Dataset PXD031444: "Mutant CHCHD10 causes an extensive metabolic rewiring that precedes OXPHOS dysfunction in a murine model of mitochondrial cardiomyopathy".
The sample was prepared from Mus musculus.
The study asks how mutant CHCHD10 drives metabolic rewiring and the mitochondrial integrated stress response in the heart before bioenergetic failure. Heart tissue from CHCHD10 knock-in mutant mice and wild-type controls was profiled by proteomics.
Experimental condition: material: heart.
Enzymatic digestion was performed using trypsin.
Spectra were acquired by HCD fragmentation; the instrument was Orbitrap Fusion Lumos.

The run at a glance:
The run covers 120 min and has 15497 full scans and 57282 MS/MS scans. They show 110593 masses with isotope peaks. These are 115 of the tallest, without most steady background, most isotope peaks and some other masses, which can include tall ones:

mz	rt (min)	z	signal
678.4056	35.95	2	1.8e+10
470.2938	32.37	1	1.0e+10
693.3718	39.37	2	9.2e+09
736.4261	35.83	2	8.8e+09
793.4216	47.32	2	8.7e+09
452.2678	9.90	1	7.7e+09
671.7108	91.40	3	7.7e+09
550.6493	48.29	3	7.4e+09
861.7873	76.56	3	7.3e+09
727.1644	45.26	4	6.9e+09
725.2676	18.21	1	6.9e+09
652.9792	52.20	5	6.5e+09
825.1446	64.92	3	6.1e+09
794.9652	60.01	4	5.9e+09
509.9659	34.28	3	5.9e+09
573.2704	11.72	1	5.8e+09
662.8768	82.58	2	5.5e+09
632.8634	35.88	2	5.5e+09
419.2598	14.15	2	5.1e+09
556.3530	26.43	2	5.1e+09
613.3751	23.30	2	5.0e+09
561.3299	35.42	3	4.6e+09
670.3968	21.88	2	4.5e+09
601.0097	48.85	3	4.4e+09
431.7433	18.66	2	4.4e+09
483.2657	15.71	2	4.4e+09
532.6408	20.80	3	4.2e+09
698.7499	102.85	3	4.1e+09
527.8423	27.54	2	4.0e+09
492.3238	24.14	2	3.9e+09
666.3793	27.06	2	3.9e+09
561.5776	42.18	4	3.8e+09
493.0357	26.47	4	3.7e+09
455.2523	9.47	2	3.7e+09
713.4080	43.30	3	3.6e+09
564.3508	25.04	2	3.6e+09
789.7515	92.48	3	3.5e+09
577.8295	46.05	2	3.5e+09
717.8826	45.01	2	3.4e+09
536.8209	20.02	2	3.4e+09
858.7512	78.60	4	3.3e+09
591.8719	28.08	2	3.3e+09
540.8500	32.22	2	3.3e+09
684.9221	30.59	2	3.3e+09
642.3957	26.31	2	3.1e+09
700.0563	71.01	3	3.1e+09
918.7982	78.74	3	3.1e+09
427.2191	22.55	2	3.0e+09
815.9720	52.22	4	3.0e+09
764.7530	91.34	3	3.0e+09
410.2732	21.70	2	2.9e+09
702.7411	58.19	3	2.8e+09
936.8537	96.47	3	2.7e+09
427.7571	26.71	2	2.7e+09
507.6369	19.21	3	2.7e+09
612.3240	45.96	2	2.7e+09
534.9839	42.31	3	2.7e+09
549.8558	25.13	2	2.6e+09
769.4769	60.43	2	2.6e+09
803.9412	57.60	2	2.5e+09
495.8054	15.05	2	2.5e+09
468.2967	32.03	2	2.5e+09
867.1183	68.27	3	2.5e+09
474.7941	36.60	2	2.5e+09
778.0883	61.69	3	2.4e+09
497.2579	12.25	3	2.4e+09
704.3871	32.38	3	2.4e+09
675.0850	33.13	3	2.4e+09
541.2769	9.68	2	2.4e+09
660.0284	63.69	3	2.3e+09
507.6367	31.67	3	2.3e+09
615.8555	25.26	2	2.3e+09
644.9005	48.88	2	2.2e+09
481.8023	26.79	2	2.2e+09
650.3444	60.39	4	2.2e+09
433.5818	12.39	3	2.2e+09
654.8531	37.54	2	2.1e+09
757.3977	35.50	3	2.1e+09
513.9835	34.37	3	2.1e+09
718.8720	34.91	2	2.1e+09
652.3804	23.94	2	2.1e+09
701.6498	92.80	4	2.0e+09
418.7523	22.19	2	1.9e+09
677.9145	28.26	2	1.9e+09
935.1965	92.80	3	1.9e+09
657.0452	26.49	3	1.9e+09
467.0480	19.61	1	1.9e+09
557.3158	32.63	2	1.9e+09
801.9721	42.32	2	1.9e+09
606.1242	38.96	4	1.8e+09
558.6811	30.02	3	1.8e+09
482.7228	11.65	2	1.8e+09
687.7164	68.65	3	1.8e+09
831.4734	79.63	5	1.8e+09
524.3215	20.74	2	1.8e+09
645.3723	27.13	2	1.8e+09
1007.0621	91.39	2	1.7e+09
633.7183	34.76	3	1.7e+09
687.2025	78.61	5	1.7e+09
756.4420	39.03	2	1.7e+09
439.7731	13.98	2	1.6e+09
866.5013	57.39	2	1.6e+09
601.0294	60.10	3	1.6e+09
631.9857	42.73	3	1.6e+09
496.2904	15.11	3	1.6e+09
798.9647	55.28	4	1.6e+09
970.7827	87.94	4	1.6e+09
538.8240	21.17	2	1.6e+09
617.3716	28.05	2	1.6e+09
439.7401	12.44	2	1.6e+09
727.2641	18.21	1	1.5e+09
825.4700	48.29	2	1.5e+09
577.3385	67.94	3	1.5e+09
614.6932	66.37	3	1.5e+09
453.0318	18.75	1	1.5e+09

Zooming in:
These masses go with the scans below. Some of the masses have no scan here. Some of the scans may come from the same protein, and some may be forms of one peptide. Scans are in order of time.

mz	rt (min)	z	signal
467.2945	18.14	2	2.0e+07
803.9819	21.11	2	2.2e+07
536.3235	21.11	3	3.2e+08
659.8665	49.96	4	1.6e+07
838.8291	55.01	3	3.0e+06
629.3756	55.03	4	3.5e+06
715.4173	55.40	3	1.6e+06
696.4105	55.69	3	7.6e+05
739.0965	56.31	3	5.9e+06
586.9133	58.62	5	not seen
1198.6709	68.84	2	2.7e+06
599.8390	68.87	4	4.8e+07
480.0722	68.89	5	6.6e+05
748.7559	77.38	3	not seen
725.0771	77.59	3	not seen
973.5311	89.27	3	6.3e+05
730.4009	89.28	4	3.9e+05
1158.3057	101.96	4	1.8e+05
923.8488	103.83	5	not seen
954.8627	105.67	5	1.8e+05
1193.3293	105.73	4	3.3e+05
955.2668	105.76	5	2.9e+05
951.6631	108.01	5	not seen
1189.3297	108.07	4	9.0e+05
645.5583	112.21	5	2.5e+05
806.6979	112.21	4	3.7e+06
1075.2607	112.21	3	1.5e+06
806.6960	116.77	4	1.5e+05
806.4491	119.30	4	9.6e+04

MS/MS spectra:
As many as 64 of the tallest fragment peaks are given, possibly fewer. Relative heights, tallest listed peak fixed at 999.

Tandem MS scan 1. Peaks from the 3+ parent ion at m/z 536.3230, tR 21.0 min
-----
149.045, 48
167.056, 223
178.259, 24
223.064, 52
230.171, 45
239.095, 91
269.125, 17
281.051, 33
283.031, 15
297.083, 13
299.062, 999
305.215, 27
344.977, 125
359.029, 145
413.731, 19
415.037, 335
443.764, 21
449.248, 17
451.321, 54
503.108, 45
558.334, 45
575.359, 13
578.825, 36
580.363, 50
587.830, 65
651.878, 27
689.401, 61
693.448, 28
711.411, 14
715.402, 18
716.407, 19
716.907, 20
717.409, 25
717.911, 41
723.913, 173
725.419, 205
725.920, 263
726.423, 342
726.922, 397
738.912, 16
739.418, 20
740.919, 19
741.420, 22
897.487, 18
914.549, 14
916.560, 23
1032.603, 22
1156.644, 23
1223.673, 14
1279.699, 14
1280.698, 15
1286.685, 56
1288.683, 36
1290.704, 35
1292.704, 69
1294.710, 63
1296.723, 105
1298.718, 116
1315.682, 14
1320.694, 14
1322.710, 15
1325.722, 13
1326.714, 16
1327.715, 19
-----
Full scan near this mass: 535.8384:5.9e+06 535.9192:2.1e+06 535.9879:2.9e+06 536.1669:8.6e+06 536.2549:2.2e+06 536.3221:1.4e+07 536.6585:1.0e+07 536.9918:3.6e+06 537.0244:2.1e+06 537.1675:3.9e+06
Top hit: [TMTpro]-NRPGNALEK[TMTpro] - 0.90
Protein: Cytochrome b-c1 complex subunit 1, mitochondrial (Uqcrc1, Q9CZ13)
Peaks accounted for: 451.321 (y(1)), 580.363 (y(2)), 693.448 (y(3)), 1032.603 (y(7)), 575.359 (b(2)), 1156.644 (b(8)), 578.825 (b(8)^2), 558.334 (b(2)-NH3), 413.731 (b(5)-NH3^2), 897.487 (b(6)-NH3), 449.248 (b(6)-NH3^2), 305.215 (cleaved tag)

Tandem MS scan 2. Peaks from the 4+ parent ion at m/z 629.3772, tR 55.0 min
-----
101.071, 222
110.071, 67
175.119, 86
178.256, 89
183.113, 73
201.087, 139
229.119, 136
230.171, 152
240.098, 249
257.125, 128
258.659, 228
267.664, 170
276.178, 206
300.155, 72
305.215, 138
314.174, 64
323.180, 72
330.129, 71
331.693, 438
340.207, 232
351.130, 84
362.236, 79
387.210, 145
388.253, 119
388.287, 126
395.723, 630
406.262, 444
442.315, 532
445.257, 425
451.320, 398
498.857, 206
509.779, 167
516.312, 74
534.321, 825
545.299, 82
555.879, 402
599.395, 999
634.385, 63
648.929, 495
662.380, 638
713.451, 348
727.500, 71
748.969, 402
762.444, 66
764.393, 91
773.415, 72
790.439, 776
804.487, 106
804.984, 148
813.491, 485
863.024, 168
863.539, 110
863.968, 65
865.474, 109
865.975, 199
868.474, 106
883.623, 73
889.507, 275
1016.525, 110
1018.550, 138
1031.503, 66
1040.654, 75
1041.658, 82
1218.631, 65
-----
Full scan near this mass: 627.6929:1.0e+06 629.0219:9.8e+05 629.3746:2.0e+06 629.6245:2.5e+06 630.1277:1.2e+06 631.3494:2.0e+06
Top hit: [TMTpro]-TQQQVEAEVSNIK[TMTpro]K[TMTpro] - 0.99
Protein: COP9 signalosome complex subunit 7b (Cops7b, Q8BV13)
Peaks accounted for: 451.320 (y(1)), 883.623 (y(2)), 442.315 (y(2)^2), 498.857 (y(3)^2), 555.879 (y(4)^2), 599.395 (y(5)^2), 648.929 (y(6)^2), 713.451 (y(7)^2), 748.969 (y(8)^2), 813.491 (y(9)^2), 863.024 (y(10)^2), 406.262 (b(1)), 534.321 (b(2)), 662.380 (b(3)), 790.439 (b(4)), 889.507 (b(5)), 1018.550 (b(6)), 1218.631 (b(8)), 804.487 (y(9)-H2O^2), 804.984 (y(9)-NH3^2), 516.312 (b(2)-H2O), 773.415 (b(4)-NH3), 634.385 (a(3)), 762.444 (a(4)), 201.087 (int EA), 229.119 (int VE), 257.125 (int QQ), 300.155 (int VEA), 330.129 (int EAE), 101.071 (Q immonium), 305.215 (cleaved tag)

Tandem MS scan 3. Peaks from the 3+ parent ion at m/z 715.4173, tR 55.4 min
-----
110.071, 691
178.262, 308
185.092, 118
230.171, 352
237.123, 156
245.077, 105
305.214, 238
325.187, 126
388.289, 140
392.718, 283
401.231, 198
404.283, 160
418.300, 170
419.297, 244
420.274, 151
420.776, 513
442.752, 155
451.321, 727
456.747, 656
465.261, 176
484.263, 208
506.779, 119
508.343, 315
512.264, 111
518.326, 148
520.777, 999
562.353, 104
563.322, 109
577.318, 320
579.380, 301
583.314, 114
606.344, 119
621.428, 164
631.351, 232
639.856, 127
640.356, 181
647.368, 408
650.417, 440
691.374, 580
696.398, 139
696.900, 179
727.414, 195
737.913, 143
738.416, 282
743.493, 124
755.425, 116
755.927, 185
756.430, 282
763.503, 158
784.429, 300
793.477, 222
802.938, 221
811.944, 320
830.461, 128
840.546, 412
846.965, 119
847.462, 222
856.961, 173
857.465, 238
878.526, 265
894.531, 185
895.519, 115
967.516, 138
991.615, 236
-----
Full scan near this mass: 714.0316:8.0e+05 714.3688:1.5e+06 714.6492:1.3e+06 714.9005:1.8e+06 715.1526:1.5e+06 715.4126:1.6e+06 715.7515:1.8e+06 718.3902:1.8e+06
Top hit: [TMTpro]-GGVEHQQLLDLAQK[TMTpro] - 0.99
Protein: Cytochrome b-c1 complex subunit 1, mitochondrial (Uqcrc1, Q9CZ13)
Peaks accounted for: 451.321 (y(1)), 579.380 (y(2)), 650.417 (y(3)), 763.503 (y(4)), 878.526 (y(5)), 991.615 (y(6)), 518.326 (b(3)), 647.368 (b(4)), 784.429 (b(5)), 392.718 (b(5)^2), 456.747 (b(6)^2), 520.777 (b(7)^2), 577.318 (b(8)^2), 691.374 (b(10)^2), 847.462 (b(13)^2), 562.353 (y(2)-NH3), 512.264 (b(7)-NH3^2), 756.430 (a(5)), 110.071 (H immonium), 305.214 (cleaved tag)

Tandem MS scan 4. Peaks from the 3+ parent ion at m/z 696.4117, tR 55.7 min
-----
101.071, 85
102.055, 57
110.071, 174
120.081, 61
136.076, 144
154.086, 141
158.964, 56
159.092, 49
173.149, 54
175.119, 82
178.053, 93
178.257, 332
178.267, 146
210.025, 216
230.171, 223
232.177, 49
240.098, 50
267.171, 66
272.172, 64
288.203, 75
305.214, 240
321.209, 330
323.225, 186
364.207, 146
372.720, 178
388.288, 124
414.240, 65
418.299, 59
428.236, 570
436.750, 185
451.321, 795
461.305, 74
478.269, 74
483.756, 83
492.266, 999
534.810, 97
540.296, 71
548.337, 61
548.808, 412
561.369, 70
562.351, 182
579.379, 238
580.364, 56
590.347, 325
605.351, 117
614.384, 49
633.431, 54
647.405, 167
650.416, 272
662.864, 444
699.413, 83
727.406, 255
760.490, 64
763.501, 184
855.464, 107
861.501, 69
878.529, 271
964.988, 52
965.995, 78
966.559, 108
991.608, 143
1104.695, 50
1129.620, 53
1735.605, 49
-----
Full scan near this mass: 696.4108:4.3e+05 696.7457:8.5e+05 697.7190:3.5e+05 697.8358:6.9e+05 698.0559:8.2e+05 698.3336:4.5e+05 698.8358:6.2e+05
Compared with scan 3, the neutral mass is about 57.02 Da lighter. Recurring here: that scan's y(1), y(2), y(3), y(4), y(5) and y(6). Shifted by that mass, divided by the ion's charge: that scan's b(3) to 461.305 (b(2) here), b(4) to 590.347 (b(3) here), b(5) to 727.406 (b(4) here), b(5)^2 to 364.207 (b(4)^2 here), b(6)^2 to 428.236 (b(5)^2 here).
Top hit: [TMTpro]-GVEHQQLLDLAQK[TMTpro] - 0.99
Protein: Cytochrome b-c1 complex subunit 1, mitochondrial (Uqcrc1, Q9CZ13)
Peaks accounted for: 451.321 (y(1)), 579.379 (y(2)), 650.416 (y(3)), 763.501 (y(4)), 878.529 (y(5)), 991.608 (y(6)), 1104.695 (y(7)), 461.305 (b(2)), 590.347 (b(3)), 727.406 (b(4)), 364.207 (b(4)^2), 855.464 (b(5)), 428.236 (b(5)^2), 492.266 (b(6)^2), 548.808 (b(7)^2), 605.351 (b(8)^2), 662.864 (b(9)^2), 561.369 (y(2)-H2O), 861.501 (y(5)-NH3), 483.756 (b(6)-NH3^2), 540.296 (b(7)-NH3^2), 562.351 (a(3)), 699.413 (a(4)), 101.071 (Q immonium), 102.055 (E immonium), 110.071 (H immonium), 305.214 (cleaved tag)

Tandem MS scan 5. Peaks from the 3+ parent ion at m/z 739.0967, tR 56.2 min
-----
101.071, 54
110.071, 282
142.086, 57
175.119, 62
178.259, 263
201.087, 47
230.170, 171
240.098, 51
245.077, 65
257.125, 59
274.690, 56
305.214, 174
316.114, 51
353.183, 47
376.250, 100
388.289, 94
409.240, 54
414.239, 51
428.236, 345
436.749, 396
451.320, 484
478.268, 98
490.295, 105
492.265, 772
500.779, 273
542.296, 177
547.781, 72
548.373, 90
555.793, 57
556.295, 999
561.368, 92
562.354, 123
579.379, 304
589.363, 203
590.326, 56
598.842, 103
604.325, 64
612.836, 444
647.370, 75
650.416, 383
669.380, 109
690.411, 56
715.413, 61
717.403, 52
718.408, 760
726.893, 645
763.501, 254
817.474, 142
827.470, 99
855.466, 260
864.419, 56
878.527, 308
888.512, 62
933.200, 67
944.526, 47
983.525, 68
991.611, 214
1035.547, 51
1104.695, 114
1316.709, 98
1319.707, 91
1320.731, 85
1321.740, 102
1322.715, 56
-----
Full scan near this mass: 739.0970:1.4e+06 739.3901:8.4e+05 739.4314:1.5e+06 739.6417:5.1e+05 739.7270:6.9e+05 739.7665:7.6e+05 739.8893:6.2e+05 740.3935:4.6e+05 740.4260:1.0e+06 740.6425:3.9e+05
Relative to scan 3, this peptide measures about 71.04 Da heavier. The peaks in common include that scan's y(1), y(2), y(3), y(4), y(5) and y(6). Moved by the same mass, divided by the ion's charge: scan 3's b(3) to 589.363 (b(4) here), b(4) to 718.408 (b(5) here), b(5) to 855.466 (b(6) here), b(5)^2 to 428.236 (b(6)^2 here), b(6)^2 to 492.265 (b(7)^2 here).
Top hit: [TMTpro]-AGGVEHQQLLDLAQK[TMTpro] - 0.99
Protein: Cytochrome b-c1 complex subunit 1, mitochondrial (Uqcrc1, Q9CZ13)
Peaks accounted for: 451.320 (y(1)), 579.379 (y(2)), 650.416 (y(3)), 763.501 (y(4)), 878.527 (y(5)), 991.611 (y(6)), 1104.695 (y(7)), 376.250 (b(1)), 490.295 (b(3)), 589.363 (b(4)), 718.408 (b(5)), 855.466 (b(6)), 428.236 (b(6)^2), 983.525 (b(7)), 492.265 (b(7)^2), 556.295 (b(8)^2), 612.836 (b(9)^2), 669.380 (b(10)^2), 726.893 (b(11)^2), 561.368 (y(2)-H2O), 562.354 (y(2)-NH3), 547.781 (b(8)-NH3^2), 604.325 (b(9)-NH3^2), 1320.731 (b(10)-NH3), 690.411 (a(5)), 827.470 (a(6)), 257.125 (int QQ), 101.071 (Q immonium), 110.071 (H immonium), 305.214 (cleaved tag), 1321.740 (b(10)-NH3 M+1)

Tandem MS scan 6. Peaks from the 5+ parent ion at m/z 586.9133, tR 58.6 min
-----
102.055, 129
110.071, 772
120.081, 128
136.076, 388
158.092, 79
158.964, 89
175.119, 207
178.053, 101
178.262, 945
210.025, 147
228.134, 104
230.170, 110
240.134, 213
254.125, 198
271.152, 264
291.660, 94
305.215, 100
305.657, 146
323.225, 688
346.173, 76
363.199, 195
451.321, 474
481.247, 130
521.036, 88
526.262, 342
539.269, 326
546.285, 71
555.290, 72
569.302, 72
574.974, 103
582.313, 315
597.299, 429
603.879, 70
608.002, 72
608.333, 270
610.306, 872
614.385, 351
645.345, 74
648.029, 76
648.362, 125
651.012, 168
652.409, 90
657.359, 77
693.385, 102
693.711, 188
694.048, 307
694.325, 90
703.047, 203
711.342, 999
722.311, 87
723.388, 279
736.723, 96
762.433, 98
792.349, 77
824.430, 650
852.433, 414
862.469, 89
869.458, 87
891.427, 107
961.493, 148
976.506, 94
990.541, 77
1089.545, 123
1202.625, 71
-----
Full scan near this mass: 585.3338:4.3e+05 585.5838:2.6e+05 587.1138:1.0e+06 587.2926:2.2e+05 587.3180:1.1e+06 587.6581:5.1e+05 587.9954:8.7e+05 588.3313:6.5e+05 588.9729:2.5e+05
Top hit: NRPGNALEK[TMTpro]EVESIGAHLNAYSTR - 0.99
Protein: Cytochrome b-c1 complex subunit 1, mitochondrial (Uqcrc1, Q9CZ13)
Peaks accounted for: 175.119 (y(1)), 363.199 (y(3)), 526.262 (y(4)), 597.299 (y(5)), 711.342 (y(6)), 824.430 (y(7)), 961.493 (y(8)), 481.247 (y(8)^2), 1089.545 (y(10)), 1202.625 (y(11)), 693.711 (y(16)^3), 736.723 (y(17)^3), 271.152 (b(2)), 539.269 (b(5)), 610.306 (b(6)), 305.657 (b(6)^2), 723.388 (b(7)), 852.433 (b(8)), 657.359 (b(16)^3), 703.047 (b(17)^3), 158.092 (y(1)-NH3), 346.173 (y(3)-NH3), 254.125 (b(2)-NH3), 582.313 (a(6)), 228.134 (int LN), 102.055 (E immonium), 110.071 (H immonium), 136.076 (Y immonium), 305.215 (cleaved tag), 694.048 (y(16)^3 M+1)

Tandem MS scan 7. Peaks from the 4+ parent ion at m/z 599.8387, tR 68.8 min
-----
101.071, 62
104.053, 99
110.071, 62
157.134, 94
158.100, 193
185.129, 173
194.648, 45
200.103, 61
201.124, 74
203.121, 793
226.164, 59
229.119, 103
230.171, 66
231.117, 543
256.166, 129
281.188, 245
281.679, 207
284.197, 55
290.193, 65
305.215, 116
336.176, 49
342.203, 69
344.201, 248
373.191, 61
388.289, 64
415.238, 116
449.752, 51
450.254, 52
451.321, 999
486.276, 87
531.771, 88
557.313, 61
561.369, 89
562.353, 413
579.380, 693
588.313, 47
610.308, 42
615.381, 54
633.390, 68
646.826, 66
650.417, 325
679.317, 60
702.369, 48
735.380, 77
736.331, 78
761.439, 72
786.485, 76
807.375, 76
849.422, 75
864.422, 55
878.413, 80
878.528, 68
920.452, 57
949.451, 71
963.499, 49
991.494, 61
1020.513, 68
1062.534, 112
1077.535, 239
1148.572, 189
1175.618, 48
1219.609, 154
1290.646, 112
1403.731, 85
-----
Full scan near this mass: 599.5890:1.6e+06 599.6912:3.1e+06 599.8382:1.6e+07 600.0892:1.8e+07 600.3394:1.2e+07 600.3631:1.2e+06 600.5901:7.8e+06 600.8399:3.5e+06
Compared with scan 5, this peptide measures about 181.06 Da heavier. Recurring here: that scan's y(1), y(2), y(3) and y(5). Shifted by that mass, divided by the ion's charge: that scan's b(1) to 557.313 (b(6) here), b(8)^2 to 646.826 (b(13)^2 here).
Top hit: MVLAAAGGVEHQQLLDLAQK[TMTpro] - 0.99
Protein: Cytochrome b-c1 complex subunit 1, mitochondrial (Uqcrc1, Q9CZ13)
Peaks accounted for: 451.321 (y(1)), 226.164 (y(1)^2), 579.380 (y(2)), 290.193 (y(2)^2), 650.417 (y(3)), 878.528 (y(5)), 231.117 (b(2)), 344.201 (b(3)), 415.238 (b(4)), 486.276 (b(5)), 557.313 (b(6)), 646.826 (b(13)^2), 561.369 (y(2)-H2O), 562.353 (y(2)-NH3), 281.679 (y(2)-NH3^2), 633.390 (y(3)-NH3), 203.121 (a(2)), 157.134 (int LA-CO), 185.129 (int LA), 200.103 (int AQ), 201.124 (int VE-CO), 229.119 (int VE), 256.166 (int LAA), 284.197 (int VLA), 342.203 (int LLD), 101.071 (Q immonium), 104.053 (M immonium), 110.071 (H immonium), 305.215 (cleaved tag)

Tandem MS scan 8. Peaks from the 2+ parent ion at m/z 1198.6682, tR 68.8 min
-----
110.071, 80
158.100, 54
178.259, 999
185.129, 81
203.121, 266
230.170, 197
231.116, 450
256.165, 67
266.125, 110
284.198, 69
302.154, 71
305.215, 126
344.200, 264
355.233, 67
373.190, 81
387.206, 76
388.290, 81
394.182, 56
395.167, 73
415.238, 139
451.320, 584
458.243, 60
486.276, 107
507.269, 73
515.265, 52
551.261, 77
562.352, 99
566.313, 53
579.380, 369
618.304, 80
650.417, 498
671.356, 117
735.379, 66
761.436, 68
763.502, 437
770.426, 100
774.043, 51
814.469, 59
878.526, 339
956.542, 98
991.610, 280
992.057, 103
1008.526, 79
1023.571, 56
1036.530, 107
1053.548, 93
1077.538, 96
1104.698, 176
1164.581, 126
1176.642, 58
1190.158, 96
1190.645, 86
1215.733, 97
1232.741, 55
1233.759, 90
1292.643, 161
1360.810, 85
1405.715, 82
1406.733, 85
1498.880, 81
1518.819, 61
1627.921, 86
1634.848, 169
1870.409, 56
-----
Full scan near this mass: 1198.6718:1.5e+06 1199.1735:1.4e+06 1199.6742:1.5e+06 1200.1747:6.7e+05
The same neutral mass as scan 7, in a different charge state and at about the same time. Shared peaks include scan 7's b(2), b(3), b(4), b(5), y(1), y(2), y(3) and y(5).
Top hit: MVLAAAGGVEHQQLLDLAQK[TMTpro] - 0.99
Protein: Cytochrome b-c1 complex subunit 1, mitochondrial (Uqcrc1, Q9CZ13)
Peaks accounted for: 451.320 (y(1)), 579.380 (y(2)), 650.417 (y(3)), 763.502 (y(4)), 878.526 (y(5)), 991.610 (y(6)), 1104.698 (y(7)), 1232.741 (y(8)), 1360.810 (y(9)), 231.116 (b(2)), 344.200 (b(3)), 415.238 (b(4)), 486.276 (b(5)), 671.356 (b(8)), 770.426 (b(9)), 1036.530 (b(11)), 1164.581 (b(12)), 1292.643 (b(13)), 1405.715 (b(14)), 1518.819 (b(15)), 562.352 (y(2)-NH3), 1215.733 (y(8)-NH3), 203.121 (a(2)), 1008.526 (a(11)), 1190.158 (parent-NH3^2), 185.129 (int LA), 256.165 (int LAA), 266.125 (int HQ), 284.198 (int VLA), 355.233 (int QLL), 394.182 (int HQQ), 395.167 (int EHQ), 507.269 (int HQQL), 110.071 (H immonium), 305.215 (cleaved tag)

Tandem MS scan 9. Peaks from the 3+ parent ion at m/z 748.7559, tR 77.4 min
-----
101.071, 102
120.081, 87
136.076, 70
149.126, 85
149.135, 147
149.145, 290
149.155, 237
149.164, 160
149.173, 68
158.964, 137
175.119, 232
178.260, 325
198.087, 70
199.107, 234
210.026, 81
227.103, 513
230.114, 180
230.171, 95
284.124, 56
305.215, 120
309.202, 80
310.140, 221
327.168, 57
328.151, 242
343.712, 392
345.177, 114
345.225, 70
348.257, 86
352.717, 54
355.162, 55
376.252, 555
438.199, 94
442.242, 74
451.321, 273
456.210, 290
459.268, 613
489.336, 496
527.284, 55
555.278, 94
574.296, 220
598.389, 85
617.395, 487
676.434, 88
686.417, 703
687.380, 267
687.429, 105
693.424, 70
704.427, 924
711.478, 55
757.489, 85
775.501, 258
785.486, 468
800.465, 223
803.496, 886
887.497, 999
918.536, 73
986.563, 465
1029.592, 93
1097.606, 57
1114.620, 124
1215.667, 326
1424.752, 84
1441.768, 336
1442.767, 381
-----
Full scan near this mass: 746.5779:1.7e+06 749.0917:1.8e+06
Top hit: [TMTpro]-ALQSVPETQVSILDNGLR - 0.99
Protein: Cytochrome b-c1 complex subunit 1, mitochondrial (Uqcrc1, Q9CZ13)
Peaks accounted for: 175.119 (y(1)), 345.225 (y(3)), 459.268 (y(4)), 574.296 (y(5)), 687.380 (y(6)), 800.465 (y(7)), 887.497 (y(8)), 986.563 (y(9)), 1114.620 (y(10)), 1215.667 (y(11)), 1441.768 (y(13)), 376.252 (b(1)), 489.336 (b(2)), 617.395 (b(3)), 704.427 (b(4)), 803.496 (b(5)), 1029.592 (b(7)), 442.242 (y(4)-NH3), 1097.606 (y(10)-NH3), 1424.752 (y(13)-NH3), 686.417 (b(4)-H2O), 785.486 (b(5)-H2O), 348.257 (a(1)), 676.434 (a(4)), 775.501 (a(5)), 199.107 (int PE-CO), 227.103 (int PE), 230.114 (int TQ), 310.140 (int PET-H2O), 328.151 (int PET), 456.210 (int PETQ), 555.278 (int PETQV), 101.071 (Q immonium), 305.215 (cleaved tag), 1442.767 (y(13) M+1)

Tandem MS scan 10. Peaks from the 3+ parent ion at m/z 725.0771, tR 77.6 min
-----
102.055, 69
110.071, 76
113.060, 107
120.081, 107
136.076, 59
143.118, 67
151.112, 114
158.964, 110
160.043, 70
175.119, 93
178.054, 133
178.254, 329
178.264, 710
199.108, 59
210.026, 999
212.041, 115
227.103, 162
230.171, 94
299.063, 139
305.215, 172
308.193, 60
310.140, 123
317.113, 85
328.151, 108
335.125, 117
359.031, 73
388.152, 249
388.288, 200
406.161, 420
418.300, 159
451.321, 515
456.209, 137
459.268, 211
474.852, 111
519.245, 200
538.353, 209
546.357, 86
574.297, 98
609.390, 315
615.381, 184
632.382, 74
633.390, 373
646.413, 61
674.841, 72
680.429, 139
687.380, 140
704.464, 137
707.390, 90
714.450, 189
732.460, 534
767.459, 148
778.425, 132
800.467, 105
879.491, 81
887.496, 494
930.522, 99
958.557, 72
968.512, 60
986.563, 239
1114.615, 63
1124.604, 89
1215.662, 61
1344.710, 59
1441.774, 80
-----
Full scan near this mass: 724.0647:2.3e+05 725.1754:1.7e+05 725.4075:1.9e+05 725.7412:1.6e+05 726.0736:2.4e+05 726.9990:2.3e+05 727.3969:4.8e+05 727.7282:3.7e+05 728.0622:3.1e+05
Relative to scan 9, this peptide measures about 71.04 Da lighter. Recurring here: that scan's y(5), y(6), y(7), y(8), y(9), y(10), y(11) and y(13). Moved by the same mass: scan 9's b(2) to 418.300 (b(1) here), b(3) to 546.357 (b(2) here), b(4) to 633.390 (b(3) here), b(5) to 732.460 (b(4) here), b(7) to 958.557 (b(6) here).
Top hit: [TMTpro]-LQSVPETQVSILDNGLR - 0.99
Protein: Cytochrome b-c1 complex subunit 1, mitochondrial (Uqcrc1, Q9CZ13)
Peaks accounted for: 175.119 (y(1)), 459.268 (y(4)), 574.297 (y(5)), 687.380 (y(6)), 800.467 (y(7)), 887.496 (y(8)), 986.563 (y(9)), 1114.615 (y(10)), 1215.662 (y(11)), 1344.710 (y(12)), 1441.774 (y(13)), 418.300 (b(1)), 546.357 (b(2)), 633.390 (b(3)), 732.460 (b(4)), 958.557 (b(6)), 615.381 (b(3)-H2O), 714.450 (b(4)-H2O), 704.464 (a(4)), 310.140 (int PET-H2O), 328.151 (int PET), 456.209 (int PETQ), 102.055 (E immonium), 305.215 (cleaved tag)

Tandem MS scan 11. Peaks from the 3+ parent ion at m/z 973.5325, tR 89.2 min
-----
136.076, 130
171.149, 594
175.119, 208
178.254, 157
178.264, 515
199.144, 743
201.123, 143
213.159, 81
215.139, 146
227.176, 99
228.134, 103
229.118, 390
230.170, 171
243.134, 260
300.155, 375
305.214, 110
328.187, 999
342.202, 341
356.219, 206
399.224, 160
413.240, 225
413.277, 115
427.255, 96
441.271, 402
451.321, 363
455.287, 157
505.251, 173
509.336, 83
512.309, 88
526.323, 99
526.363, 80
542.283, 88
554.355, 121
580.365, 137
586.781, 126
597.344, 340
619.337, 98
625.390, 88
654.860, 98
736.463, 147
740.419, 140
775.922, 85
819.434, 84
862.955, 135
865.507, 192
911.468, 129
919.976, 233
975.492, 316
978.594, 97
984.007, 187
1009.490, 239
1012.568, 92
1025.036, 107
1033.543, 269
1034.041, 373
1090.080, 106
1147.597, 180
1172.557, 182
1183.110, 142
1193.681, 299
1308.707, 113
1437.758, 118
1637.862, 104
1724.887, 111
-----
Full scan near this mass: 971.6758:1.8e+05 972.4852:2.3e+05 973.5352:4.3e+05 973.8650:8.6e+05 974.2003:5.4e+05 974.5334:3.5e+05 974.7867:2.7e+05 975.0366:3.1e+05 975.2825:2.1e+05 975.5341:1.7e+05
Top hit: VVELLADIVQNSSLEDSQIEK[TMTpro]ER - 0.99
Protein: Cytochrome b-c1 complex subunit 1, mitochondrial (Uqcrc1, Q9CZ13)
Peaks accounted for: 175.119 (y(1)), 736.463 (y(3)), 865.507 (y(4)), 978.594 (y(5)), 1193.681 (y(7)), 597.344 (y(7)^2), 1308.707 (y(8)), 654.860 (y(8)^2), 1437.758 (y(9)), 775.922 (y(10)^2), 1637.862 (y(11)), 819.434 (y(11)^2), 1724.887 (y(12)), 862.955 (y(12)^2), 919.976 (y(13)^2), 984.007 (y(14)^2), 1033.543 (y(15)^2), 1090.080 (y(16)^2), 1147.597 (y(17)^2), 1183.110 (y(18)^2), 199.144 (b(2)), 328.187 (b(3)), 441.271 (b(4)), 554.355 (b(5)), 625.390 (b(6)), 740.419 (b(7)), 911.468 (y(13)-NH3^2), 975.492 (y(14)-NH3^2), 1025.036 (y(15)-NH3^2), 171.149 (a(2)), 413.277 (a(4)), 526.363 (a(5)), 201.123 (int SL), 213.159 (int IV), 215.139 (int EL-CO), 227.176 (int LL), 228.134 (int VQ), 229.118 (int VE), 243.134 (int EL), 300.155 (int LAD), 342.202 (int VEL), 356.219 (int ELL), 399.224 (int ADIV), 413.240 (int LLAD), 427.255 (int ELLA), 455.287 (int VELL), 305.214 (cleaved tag), 1034.041 (y(15)^2 M+1)

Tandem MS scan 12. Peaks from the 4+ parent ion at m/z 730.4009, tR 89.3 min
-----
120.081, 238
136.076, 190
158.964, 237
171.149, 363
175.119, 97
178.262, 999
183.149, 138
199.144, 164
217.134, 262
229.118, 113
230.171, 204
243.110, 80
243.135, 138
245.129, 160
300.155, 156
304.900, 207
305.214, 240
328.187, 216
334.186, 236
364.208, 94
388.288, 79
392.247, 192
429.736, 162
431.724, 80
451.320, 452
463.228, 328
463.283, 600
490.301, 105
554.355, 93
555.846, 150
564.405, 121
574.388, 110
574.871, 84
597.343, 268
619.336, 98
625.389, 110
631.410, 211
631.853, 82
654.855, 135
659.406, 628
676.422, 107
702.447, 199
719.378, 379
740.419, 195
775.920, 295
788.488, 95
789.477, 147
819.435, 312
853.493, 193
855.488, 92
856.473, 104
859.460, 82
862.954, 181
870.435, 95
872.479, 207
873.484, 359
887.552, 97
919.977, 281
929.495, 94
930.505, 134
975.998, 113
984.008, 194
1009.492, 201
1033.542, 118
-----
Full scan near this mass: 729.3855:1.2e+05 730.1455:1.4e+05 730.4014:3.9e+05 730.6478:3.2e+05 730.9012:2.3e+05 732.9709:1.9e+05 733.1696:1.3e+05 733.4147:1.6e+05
Same neutral mass as scan 11, in a different charge state and at about the same time. Recurring here: that scan's y(7)^2, y(8)^2, y(10)^2, y(11)^2, y(12)^2, y(13)^2, y(14)^2 and y(15)^2.
Top hit: VVELLADIVQNSSLEDSQIEK[TMTpro]ER - 0.99
Protein: Cytochrome b-c1 complex subunit 1, mitochondrial (Uqcrc1, Q9CZ13)
Peaks accounted for: 175.119 (y(1)), 597.343 (y(7)^2), 654.855 (y(8)^2), 719.378 (y(9)^2), 775.920 (y(10)^2), 819.435 (y(11)^2), 862.954 (y(12)^2), 919.977 (y(13)^2), 984.008 (y(14)^2), 1033.542 (y(15)^2), 199.144 (b(2)), 328.187 (b(3)), 554.355 (b(5)), 625.389 (b(6)), 740.419 (b(7)), 853.493 (b(8)), 171.149 (a(2)), 300.155 (int LAD), 305.214 (cleaved tag)

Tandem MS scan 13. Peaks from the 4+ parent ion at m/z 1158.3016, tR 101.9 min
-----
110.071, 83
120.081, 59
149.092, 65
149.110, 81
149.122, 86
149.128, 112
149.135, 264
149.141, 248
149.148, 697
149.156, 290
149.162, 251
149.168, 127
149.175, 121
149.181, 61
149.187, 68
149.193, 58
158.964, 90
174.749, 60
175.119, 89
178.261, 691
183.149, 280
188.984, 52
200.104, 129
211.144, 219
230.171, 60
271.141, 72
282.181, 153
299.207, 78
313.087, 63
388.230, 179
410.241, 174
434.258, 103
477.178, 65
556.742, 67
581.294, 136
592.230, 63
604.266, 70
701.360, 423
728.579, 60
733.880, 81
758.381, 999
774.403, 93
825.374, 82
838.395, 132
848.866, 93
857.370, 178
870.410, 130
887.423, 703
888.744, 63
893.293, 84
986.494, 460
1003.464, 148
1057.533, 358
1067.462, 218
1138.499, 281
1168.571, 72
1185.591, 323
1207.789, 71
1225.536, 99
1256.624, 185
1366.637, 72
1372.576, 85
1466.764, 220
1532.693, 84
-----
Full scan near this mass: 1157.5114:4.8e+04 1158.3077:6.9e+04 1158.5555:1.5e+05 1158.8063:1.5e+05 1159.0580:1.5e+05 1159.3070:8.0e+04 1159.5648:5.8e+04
Top hit: [TMTpro]-EM[Oxidation]QENDASM[Oxidation]QNVVFDYLHATAFQGTPLAQAVEGPSENVR - 0.90
Protein: Cytochrome b-c1 complex subunit 1, mitochondrial (Uqcrc1, Q9CZ13)
Peaks accounted for: 175.119 (y(1)), 388.230 (y(3)), 701.360 (y(6)), 758.381 (y(7)), 887.423 (y(8)), 986.494 (y(9)), 1057.533 (y(10)), 1185.591 (y(11)), 1256.624 (y(12)), 1466.764 (y(14)), 733.880 (y(14)^2), 434.258 (b(1)), 581.294 (b(2)), 838.395 (b(4)), 1067.462 (b(6)), 1138.499 (b(7)), 1225.536 (b(8)), 1372.576 (b(9)), 1168.571 (y(11)-NH3), 1003.464 (b(6)-CH4SO), 183.149 (int PL-CO), 200.104 (int AQ), 211.144 (int PL), 271.141 (int AQA), 282.181 (int PLA), 410.241 (int PLAQ), 477.178 (int SM[Oxidation]QN), 110.071 (H immonium), 120.081 (F immonium)

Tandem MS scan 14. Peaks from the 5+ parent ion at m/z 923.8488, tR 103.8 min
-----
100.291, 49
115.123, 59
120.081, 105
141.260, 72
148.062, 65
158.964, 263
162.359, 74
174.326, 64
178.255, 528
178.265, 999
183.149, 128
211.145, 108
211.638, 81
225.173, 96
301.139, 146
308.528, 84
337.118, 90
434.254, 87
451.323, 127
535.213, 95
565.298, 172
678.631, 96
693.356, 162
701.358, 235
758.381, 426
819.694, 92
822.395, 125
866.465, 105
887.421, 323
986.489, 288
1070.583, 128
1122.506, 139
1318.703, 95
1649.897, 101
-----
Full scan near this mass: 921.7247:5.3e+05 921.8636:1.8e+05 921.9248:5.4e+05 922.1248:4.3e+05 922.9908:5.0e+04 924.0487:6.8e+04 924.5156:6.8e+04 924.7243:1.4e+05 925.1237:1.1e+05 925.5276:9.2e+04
Top hit: [TMTpro]-EMQENDASM[Oxidation]QNVVFDYLHATAFQGTPLAQAVEGPSENVR with an M+1 precursor - 0.45; else [TMTpro]-EMQENDASMQNVVFDYLH[Oxidation]ATAFQGTPLAQAVEGPSENVR with an M+1 precursor - 0.05; else [TMTpro]-EMQENDASMQNVVFDYLHATAFQGTP[Oxidation]LAQAVEGPSENVR with an M+1 precursor - 0.05; else another sequence or form - 0.45
The fragments leave the site open.
Protein: Cytochrome b-c1 complex subunit 1, mitochondrial (Uqcrc1, Q9CZ13), if the peptide is right
Peaks accounted for under the best match: 701.358 (y(6)), 758.381 (y(7)), 887.421 (y(8)), 986.489 (y(9)), 434.254 (b(1)), 565.298 (b(2)), 693.356 (b(3)), 822.395 (b(4)), 1122.506 (b(7)), 120.081 (F immonium)

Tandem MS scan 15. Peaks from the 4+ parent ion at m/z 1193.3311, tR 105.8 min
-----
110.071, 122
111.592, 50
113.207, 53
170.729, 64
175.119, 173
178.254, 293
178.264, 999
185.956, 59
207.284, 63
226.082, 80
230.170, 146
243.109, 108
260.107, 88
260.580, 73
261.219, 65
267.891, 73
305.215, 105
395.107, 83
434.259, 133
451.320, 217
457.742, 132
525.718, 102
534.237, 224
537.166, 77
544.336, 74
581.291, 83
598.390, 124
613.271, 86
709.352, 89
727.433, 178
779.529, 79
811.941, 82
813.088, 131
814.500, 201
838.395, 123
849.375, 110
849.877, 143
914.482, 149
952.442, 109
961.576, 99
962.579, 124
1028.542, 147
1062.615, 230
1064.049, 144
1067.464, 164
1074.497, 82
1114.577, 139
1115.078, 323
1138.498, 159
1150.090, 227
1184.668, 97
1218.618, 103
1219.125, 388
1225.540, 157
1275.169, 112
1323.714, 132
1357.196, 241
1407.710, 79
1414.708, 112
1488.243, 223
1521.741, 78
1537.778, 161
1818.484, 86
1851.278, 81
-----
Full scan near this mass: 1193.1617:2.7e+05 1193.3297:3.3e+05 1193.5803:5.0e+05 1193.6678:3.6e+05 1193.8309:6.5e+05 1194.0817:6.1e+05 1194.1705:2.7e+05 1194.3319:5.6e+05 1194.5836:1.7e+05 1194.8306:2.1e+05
Relative to scan 13, this peptide measures about 140.12 Da heavier. Shared peaks include that scan's b(1), b(2), b(4), b(6), b(7), b(8) and y(1).
Top hit: [TMTpro]-EM[Oxidation]QENDASMQNVVFDYLHATAFQGTPLAQAVEGPSENVRR - 0.90
Protein: Cytochrome b-c1 complex subunit 1, mitochondrial (Uqcrc1, Q9CZ13)
Peaks accounted for: 175.119 (y(1)), 544.336 (y(4)), 914.482 (y(8)), 457.742 (y(8)^2), 811.941 (y(15)^2), 1028.542 (y(19)^2), 1064.049 (y(20)^2), 1114.577 (y(21)^2), 1150.090 (y(22)^2), 1218.618 (y(23)^2), 1275.169 (y(24)^2), 434.259 (b(1)), 581.291 (b(2)), 709.352 (b(3)), 838.395 (b(4)), 952.442 (b(5)), 1067.464 (b(6)), 1138.498 (b(7)), 1225.540 (b(8)), 1074.497 (b(7)-CH4SO), 110.071 (H immonium), 305.215 (cleaved tag), 1115.078 (y(21)^2 M+1)

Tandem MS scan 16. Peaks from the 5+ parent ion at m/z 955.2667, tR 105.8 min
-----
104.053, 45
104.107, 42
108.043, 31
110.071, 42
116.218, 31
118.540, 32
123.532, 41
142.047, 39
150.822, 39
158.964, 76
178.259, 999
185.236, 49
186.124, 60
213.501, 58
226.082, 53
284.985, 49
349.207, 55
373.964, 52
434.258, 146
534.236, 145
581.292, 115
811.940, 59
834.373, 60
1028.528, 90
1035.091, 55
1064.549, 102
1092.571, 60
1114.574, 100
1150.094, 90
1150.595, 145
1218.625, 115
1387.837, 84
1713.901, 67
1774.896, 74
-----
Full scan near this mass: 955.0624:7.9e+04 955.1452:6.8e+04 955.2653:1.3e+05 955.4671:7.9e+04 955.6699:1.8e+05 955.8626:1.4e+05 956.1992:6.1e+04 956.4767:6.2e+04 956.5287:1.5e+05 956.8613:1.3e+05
Top hit: [TMTpro]-EM[Oxidation]QENDASMQNVVFDYLHATAFQGTPLAQAVEGPSENVRR with an M+2 precursor - 0.55; else another sequence or form - 0.45
Protein: Cytochrome b-c1 complex subunit 1, mitochondrial (Uqcrc1, Q9CZ13), if the peptide is right
Peaks accounted for: 811.940 (y(15)^2), 1028.528 (y(19)^2), 1114.574 (y(21)^2), 1150.094 (y(22)^2), 1218.625 (y(23)^2), 434.258 (b(1)), 581.292 (b(2)), 104.053 (M immonium), 110.071 (H immonium), 1150.595 (y(22)^2 M+1)

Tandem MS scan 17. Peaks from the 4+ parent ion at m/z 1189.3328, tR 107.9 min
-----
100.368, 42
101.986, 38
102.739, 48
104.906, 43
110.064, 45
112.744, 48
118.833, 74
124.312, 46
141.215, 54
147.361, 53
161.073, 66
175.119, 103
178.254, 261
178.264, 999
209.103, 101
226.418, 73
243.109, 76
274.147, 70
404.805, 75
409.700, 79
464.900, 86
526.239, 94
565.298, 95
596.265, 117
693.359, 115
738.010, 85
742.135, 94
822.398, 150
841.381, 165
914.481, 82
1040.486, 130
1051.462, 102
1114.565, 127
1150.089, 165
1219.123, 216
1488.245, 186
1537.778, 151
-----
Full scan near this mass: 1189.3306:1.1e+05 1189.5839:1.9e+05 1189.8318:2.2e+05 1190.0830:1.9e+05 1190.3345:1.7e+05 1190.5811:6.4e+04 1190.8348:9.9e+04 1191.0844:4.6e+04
Against scan 15, this peptide measures about 15.99 Da lighter. The peaks in common include scan 15's y(1), y(8), y(21)^2 and y(22)^2. Moved by the same mass: that scan's b(2) to 565.298, b(3) to 693.359, b(4) to 822.398, b(6) to 1051.462.
Top hit: [TMTpro]-EMQENDASMQNVVFDYLHATAFQGTPLAQAVEGPSENVRR - 0.60; else another sequence or form - 0.40
Protein: Cytochrome b-c1 complex subunit 1, mitochondrial (Uqcrc1, Q9CZ13), if the peptide is right
Peaks accounted for: 175.119 (y(1)), 914.481 (y(8)), 1114.565 (y(21)^2), 1150.089 (y(22)^2), 565.298 (b(2)), 693.359 (b(3)), 822.398 (b(4)), 1051.462 (b(6))

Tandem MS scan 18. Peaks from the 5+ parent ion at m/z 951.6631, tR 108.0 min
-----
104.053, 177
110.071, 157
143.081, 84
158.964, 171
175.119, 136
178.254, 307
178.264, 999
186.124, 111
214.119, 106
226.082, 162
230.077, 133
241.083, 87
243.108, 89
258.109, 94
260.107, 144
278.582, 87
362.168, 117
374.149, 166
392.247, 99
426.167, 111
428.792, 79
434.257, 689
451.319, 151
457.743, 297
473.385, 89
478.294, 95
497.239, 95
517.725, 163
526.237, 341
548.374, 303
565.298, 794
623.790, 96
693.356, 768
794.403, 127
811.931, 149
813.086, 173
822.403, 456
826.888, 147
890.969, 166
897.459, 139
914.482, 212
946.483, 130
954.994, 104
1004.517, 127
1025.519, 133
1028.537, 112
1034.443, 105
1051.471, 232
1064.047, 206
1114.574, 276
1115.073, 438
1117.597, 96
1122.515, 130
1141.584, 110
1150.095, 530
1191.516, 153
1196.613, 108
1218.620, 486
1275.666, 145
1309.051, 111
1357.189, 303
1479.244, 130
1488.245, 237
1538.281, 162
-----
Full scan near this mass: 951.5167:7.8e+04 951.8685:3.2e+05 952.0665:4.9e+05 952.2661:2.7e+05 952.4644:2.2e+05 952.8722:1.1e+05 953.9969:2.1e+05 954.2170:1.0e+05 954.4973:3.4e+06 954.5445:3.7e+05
Compared with scan 15, the neutral mass is about 16.02 Da lighter. Shared peaks include scan 15's y(8), y(8)^2, y(15)^2, y(19)^2, y(20)^2, y(21)^2, y(22)^2 and y(23)^2. Shifted by that mass: scan 15's b(6) to 1051.471.
Top hit: [TMTpro]-EMQENDASMQNVVFDYLHATAFQGTPLAQAVEGPSENVRR - 0.90
Protein: Cytochrome b-c1 complex subunit 1, mitochondrial (Uqcrc1, Q9CZ13)
Peaks accounted for: 175.119 (y(1)), 914.482 (y(8)), 457.743 (y(8)^2), 811.931 (y(15)^2), 890.969 (y(17)^2), 954.994 (y(18)^2), 1028.537 (y(19)^2), 1064.047 (y(20)^2), 1114.574 (y(21)^2), 1150.095 (y(22)^2), 1218.620 (y(23)^2), 434.257 (b(1)), 565.298 (b(2)), 693.356 (b(3)), 822.403 (b(4)), 1051.471 (b(6)), 1122.515 (b(7)), 897.459 (y(8)-NH3), 1025.519 (y(9)-H2O), 1196.613 (y(11)-NH3), 946.483 (y(18)-NH3^2), 1141.584 (y(22)-NH3^2), 1479.244 (y(27)-NH3^2), 1034.443 (b(6)-NH3), 1191.516 (b(8)-H2O), 794.403 (a(4)), 186.124 (int NV-CO), 214.119 (int NV), 230.077 (int ND), 243.108 (int QN), 258.109 (int QE), 260.107 (int MQ), 362.168 (int VFD), 374.149 (int MQN), 426.167 (int FDY), 104.053 (M immonium), 110.071 (H immonium), 1115.073 (y(21)^2 M+1)

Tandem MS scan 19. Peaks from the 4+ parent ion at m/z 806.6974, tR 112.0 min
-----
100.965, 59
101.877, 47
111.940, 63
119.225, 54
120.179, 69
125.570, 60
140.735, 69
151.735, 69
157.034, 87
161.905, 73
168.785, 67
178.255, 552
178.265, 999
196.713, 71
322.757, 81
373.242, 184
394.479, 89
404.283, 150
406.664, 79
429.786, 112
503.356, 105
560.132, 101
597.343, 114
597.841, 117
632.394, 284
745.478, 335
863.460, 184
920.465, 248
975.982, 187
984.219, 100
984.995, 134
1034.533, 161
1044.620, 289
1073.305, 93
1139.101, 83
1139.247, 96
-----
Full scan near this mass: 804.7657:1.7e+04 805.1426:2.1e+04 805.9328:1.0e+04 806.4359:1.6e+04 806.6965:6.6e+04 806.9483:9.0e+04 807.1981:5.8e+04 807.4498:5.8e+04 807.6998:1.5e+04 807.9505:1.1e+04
Top hit: [TMTpro]-VVELLADIVQN[Deamidated]SSLEDSQIEK[TMTpro]ER - 0.50; else [TMTpro]-VVELLADIVQNSSLEDSQ[Deamidated]IEK[TMTpro]ER - 0.25; else [TMTpro]-VVELLADIVQNSSLEDSQIEK[TMTpro]ER with an M+1 precursor - 0.05; else another sequence or form - 0.20
Protein: Cytochrome b-c1 complex subunit 1, mitochondrial (Uqcrc1, Q9CZ13), if the peptide is right
Peaks accounted for under the best match: 597.343 (y(7)^2), 920.465 (y(13)^2), 404.283 (b(1)), 503.356 (b(2)), 632.394 (b(3)), 745.478 (b(4)), 1044.620 (b(7)), 975.982 (y(14)-NH3^2), 597.841 (y(7)^2 M+1)

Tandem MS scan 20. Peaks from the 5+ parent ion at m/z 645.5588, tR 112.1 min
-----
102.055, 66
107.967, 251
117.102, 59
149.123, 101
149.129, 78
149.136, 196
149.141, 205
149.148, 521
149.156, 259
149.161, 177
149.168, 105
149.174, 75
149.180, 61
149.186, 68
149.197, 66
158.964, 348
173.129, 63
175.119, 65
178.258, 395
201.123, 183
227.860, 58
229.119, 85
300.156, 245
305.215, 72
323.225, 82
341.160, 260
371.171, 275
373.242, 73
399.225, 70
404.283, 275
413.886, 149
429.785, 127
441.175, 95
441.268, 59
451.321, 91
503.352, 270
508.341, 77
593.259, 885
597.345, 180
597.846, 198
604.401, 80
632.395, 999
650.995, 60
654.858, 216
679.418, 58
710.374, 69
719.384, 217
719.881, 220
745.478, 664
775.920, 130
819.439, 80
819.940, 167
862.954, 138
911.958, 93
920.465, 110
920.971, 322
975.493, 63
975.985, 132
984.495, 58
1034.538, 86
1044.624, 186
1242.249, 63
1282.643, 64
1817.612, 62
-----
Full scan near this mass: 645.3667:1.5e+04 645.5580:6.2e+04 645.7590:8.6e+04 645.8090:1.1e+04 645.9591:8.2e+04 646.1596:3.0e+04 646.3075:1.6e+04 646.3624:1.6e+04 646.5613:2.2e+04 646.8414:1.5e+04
Top hit: [TMTpro]-VVELLADIVQN[Deamidated]SSLEDSQIEK[TMTpro]ER - 0.40; else another sequence or form - 0.60
Protein: Cytochrome b-c1 complex subunit 1, mitochondrial (Uqcrc1, Q9CZ13), if the peptide is right
Peaks accounted for: 175.119 (y(1)), 597.345 (y(7)^2), 654.858 (y(8)^2), 719.384 (y(9)^2), 775.920 (y(10)^2), 819.439 (y(11)^2), 862.954 (y(12)^2), 920.465 (y(13)^2), 984.495 (y(14)^2), 404.283 (b(1)), 503.352 (b(2)), 632.395 (b(3)), 745.478 (b(4)), 1044.624 (b(7)), 710.374 (y(9)-H2O^2), 911.958 (y(13)-NH3^2), 975.493 (y(14)-H2O^2), 975.985 (y(14)-NH3^2), 604.401 (a(3)), 300.156 (int LAD), 399.225 (int ADIV), 102.055 (E immonium), 305.215 (cleaved tag), 597.846 (y(7)^2 M+1), 719.881 (y(9)^2 M+1)

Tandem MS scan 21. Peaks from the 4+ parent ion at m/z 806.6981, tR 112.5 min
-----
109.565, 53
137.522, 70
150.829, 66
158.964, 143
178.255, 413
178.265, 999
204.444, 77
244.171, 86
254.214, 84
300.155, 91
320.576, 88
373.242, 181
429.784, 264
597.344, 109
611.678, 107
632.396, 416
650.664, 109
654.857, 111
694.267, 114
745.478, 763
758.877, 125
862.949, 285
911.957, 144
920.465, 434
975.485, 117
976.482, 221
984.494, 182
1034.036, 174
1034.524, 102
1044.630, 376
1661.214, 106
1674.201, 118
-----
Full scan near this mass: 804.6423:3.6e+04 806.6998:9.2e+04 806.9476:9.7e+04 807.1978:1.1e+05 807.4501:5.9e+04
Relative to scan 11, the neutral mass is about 305.19 Da heavier. Shared peaks include scan 11's y(7)^2, y(8)^2 and y(12)^2.
Top hit: [TMTpro]-VVELLADIVQN[Deamidated]SSLEDSQIEK[TMTpro]ER - 0.85; else another sequence or form - 0.15
Protein: Cytochrome b-c1 complex subunit 1, mitochondrial (Uqcrc1, Q9CZ13)
Peaks accounted for: 597.344 (y(7)^2), 654.857 (y(8)^2), 862.949 (y(12)^2), 920.465 (y(13)^2), 984.494 (y(14)^2), 1034.036 (y(15)^2), 632.396 (b(3)), 745.478 (b(4)), 1044.630 (b(7)), 911.957 (y(13)-NH3^2), 975.485 (y(14)-H2O^2), 300.155 (int LAD)

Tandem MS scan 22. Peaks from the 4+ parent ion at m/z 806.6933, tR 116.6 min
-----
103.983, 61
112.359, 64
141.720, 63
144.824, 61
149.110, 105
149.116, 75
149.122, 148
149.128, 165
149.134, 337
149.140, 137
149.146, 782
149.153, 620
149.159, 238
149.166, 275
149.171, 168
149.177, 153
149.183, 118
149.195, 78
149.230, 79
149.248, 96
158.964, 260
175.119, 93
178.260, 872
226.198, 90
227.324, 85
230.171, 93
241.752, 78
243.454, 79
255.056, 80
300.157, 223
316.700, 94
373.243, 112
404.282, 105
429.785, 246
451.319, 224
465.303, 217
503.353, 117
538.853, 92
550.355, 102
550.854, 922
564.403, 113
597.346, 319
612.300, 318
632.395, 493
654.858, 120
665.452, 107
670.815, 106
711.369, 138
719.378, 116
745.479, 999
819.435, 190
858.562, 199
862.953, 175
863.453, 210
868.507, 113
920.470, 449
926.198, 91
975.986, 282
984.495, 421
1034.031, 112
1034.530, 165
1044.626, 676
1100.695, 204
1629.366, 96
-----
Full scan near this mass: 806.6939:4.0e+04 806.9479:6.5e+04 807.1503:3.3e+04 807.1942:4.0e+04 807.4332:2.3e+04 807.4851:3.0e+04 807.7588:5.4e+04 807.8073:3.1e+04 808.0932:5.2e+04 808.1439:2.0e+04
Same precursor as scan 21, but 4 min later. Recurring here: scan 21's b(4), b(7), y(7)^2, y(8)^2, y(12)^2, y(13)^2, y(14)^2 and y(15)^2.
Top hit: [TMTpro]-VVELLADIVQN[Deamidated]SSLEDSQIEK[TMTpro]ER - 0.95
Protein: Cytochrome b-c1 complex subunit 1, mitochondrial (Uqcrc1, Q9CZ13)
Peaks accounted for: 175.119 (y(1)), 597.346 (y(7)^2), 654.858 (y(8)^2), 719.378 (y(9)^2), 819.435 (y(11)^2), 862.953 (y(12)^2), 920.470 (y(13)^2), 984.495 (y(14)^2), 1034.031 (y(15)^2), 404.282 (b(1)), 503.353 (b(2)), 632.395 (b(3)), 745.479 (b(4)), 858.562 (b(5)), 1044.626 (b(7)), 975.986 (y(14)-NH3^2), 300.157 (int LAD), 863.453 (y(12)^2 M+1), 1034.530 (y(15)^2 M+1)

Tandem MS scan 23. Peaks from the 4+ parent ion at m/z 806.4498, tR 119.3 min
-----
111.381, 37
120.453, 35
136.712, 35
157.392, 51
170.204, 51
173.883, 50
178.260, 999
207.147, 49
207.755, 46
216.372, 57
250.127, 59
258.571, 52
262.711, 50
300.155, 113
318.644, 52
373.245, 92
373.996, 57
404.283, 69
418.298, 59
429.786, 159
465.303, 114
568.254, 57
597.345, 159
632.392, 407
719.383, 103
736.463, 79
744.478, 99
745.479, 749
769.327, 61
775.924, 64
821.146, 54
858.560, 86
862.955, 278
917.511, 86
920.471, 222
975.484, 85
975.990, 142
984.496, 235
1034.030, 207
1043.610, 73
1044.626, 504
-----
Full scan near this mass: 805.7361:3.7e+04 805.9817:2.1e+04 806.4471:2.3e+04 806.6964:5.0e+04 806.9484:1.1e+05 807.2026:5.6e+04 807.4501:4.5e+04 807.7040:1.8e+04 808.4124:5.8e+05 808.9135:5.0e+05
Compared with scan 11, this peptide measures about 304.19 Da heavier. The peaks in common include that scan's y(3), y(7)^2, y(10)^2 and y(12)^2. Shifted by that mass: that scan's b(3) to 632.392, b(4) to 745.479, b(5) to 858.560, b(7) to 1044.626.
Top hit: [TMTpro]-VVELLADIVQNSSLEDSQIEK[TMTpro]ER - 0.90
Protein: Cytochrome b-c1 complex subunit 1, mitochondrial (Uqcrc1, Q9CZ13)
Peaks accounted for: 736.463 (y(3)), 597.345 (y(7)^2), 719.383 (y(9)^2), 775.924 (y(10)^2), 862.955 (y(12)^2), 404.283 (b(1)), 632.392 (b(3)), 745.479 (b(4)), 858.560 (b(5)), 1044.626 (b(7)), 975.484 (y(14)-NH3^2), 300.155 (int LAD), 975.990 (y(14)-NH3^2 M+1)

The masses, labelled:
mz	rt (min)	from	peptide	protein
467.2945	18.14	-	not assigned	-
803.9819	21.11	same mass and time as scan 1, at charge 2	[TMTpro]-NRPGNALEK[TMTpro]	Uqcrc1
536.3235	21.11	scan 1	[TMTpro]-NRPGNALEK[TMTpro]	Uqcrc1
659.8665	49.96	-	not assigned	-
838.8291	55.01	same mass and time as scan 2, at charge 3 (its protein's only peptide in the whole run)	[TMTpro]-TQQQVEAEVSNIK[TMTpro]K[TMTpro]	Cops7b (rests on one peptide)
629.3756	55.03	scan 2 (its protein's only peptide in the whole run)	[TMTpro]-TQQQVEAEVSNIK[TMTpro]K[TMTpro]	Cops7b (rests on one peptide)
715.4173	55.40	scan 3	[TMTpro]-GGVEHQQLLDLAQK[TMTpro]	Uqcrc1
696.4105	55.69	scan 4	[TMTpro]-GVEHQQLLDLAQK[TMTpro]	Uqcrc1
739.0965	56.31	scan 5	[TMTpro]-AGGVEHQQLLDLAQK[TMTpro]	Uqcrc1
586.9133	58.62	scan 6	NRPGNALEK[TMTpro]EVESIGAHLNAYSTR	Uqcrc1
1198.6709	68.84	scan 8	MVLAAAGGVEHQQLLDLAQK[TMTpro]	Uqcrc1
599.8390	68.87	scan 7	MVLAAAGGVEHQQLLDLAQK[TMTpro]	Uqcrc1
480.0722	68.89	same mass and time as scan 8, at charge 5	MVLAAAGGVEHQQLLDLAQK[TMTpro]	Uqcrc1
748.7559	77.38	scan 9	[TMTpro]-ALQSVPETQVSILDNGLR	Uqcrc1
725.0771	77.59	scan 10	[TMTpro]-LQSVPETQVSILDNGLR	Uqcrc1
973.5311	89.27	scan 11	VVELLADIVQNSSLEDSQIEK[TMTpro]ER	Uqcrc1
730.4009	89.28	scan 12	VVELLADIVQNSSLEDSQIEK[TMTpro]ER	Uqcrc1
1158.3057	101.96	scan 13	[TMTpro]-EM[Oxidation]QENDASM[Oxidation]QNVVFDYLHATAFQGTPLAQAVEGPSENVR	Uqcrc1
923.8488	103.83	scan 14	[TMTpro]-EMQENDASM[Oxidation]QNVVFDYLHATAFQGTPLAQAVEGPSENVR with an M+1 precursor (only a guess)	Uqcrc1, if the peptide is right
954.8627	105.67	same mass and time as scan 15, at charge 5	[TMTpro]-EM[Oxidation]QENDASMQNVVFDYLHATAFQGTPLAQAVEGPSENVRR	Uqcrc1
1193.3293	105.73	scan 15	[TMTpro]-EM[Oxidation]QENDASMQNVVFDYLHATAFQGTPLAQAVEGPSENVRR	Uqcrc1
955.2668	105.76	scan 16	[TMTpro]-EM[Oxidation]QENDASMQNVVFDYLHATAFQGTPLAQAVEGPSENVRR with an M+2 precursor (uncertain)	Uqcrc1, if the peptide is right
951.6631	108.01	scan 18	[TMTpro]-EMQENDASMQNVVFDYLHATAFQGTPLAQAVEGPSENVRR	Uqcrc1
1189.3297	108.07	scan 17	[TMTpro]-EMQENDASMQNVVFDYLHATAFQGTPLAQAVEGPSENVRR (uncertain)	Uqcrc1, if the peptide is right
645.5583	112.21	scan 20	[TMTpro]-VVELLADIVQN[Deamidated]SSLEDSQIEK[TMTpro]ER (only a guess)	Uqcrc1, if the peptide is right
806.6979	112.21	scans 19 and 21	[TMTpro]-VVELLADIVQN[Deamidated]SSLEDSQIEK[TMTpro]ER	Uqcrc1
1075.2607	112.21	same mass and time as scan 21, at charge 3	[TMTpro]-VVELLADIVQN[Deamidated]SSLEDSQIEK[TMTpro]ER	Uqcrc1
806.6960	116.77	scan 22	[TMTpro]-VVELLADIVQN[Deamidated]SSLEDSQIEK[TMTpro]ER	Uqcrc1
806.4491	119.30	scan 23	[TMTpro]-VVELLADIVQNSSLEDSQIEK[TMTpro]ER	Uqcrc1

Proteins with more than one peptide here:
- Scans 1, 3, 4, 5, 6, 7, 8, 9, 10, 11, 12, 13, 15, 18, 21, 22 and 23: 11 peptides of Cytochrome b-c1 complex subunit 1, mitochondrial (Uqcrc1, Q9CZ13). These scans cover residues 41-58, 103-126, 143-165, 171-210 and 229-248 of its 480 residues. Scans 14, 16, 17, 19 and 20 may belong here too.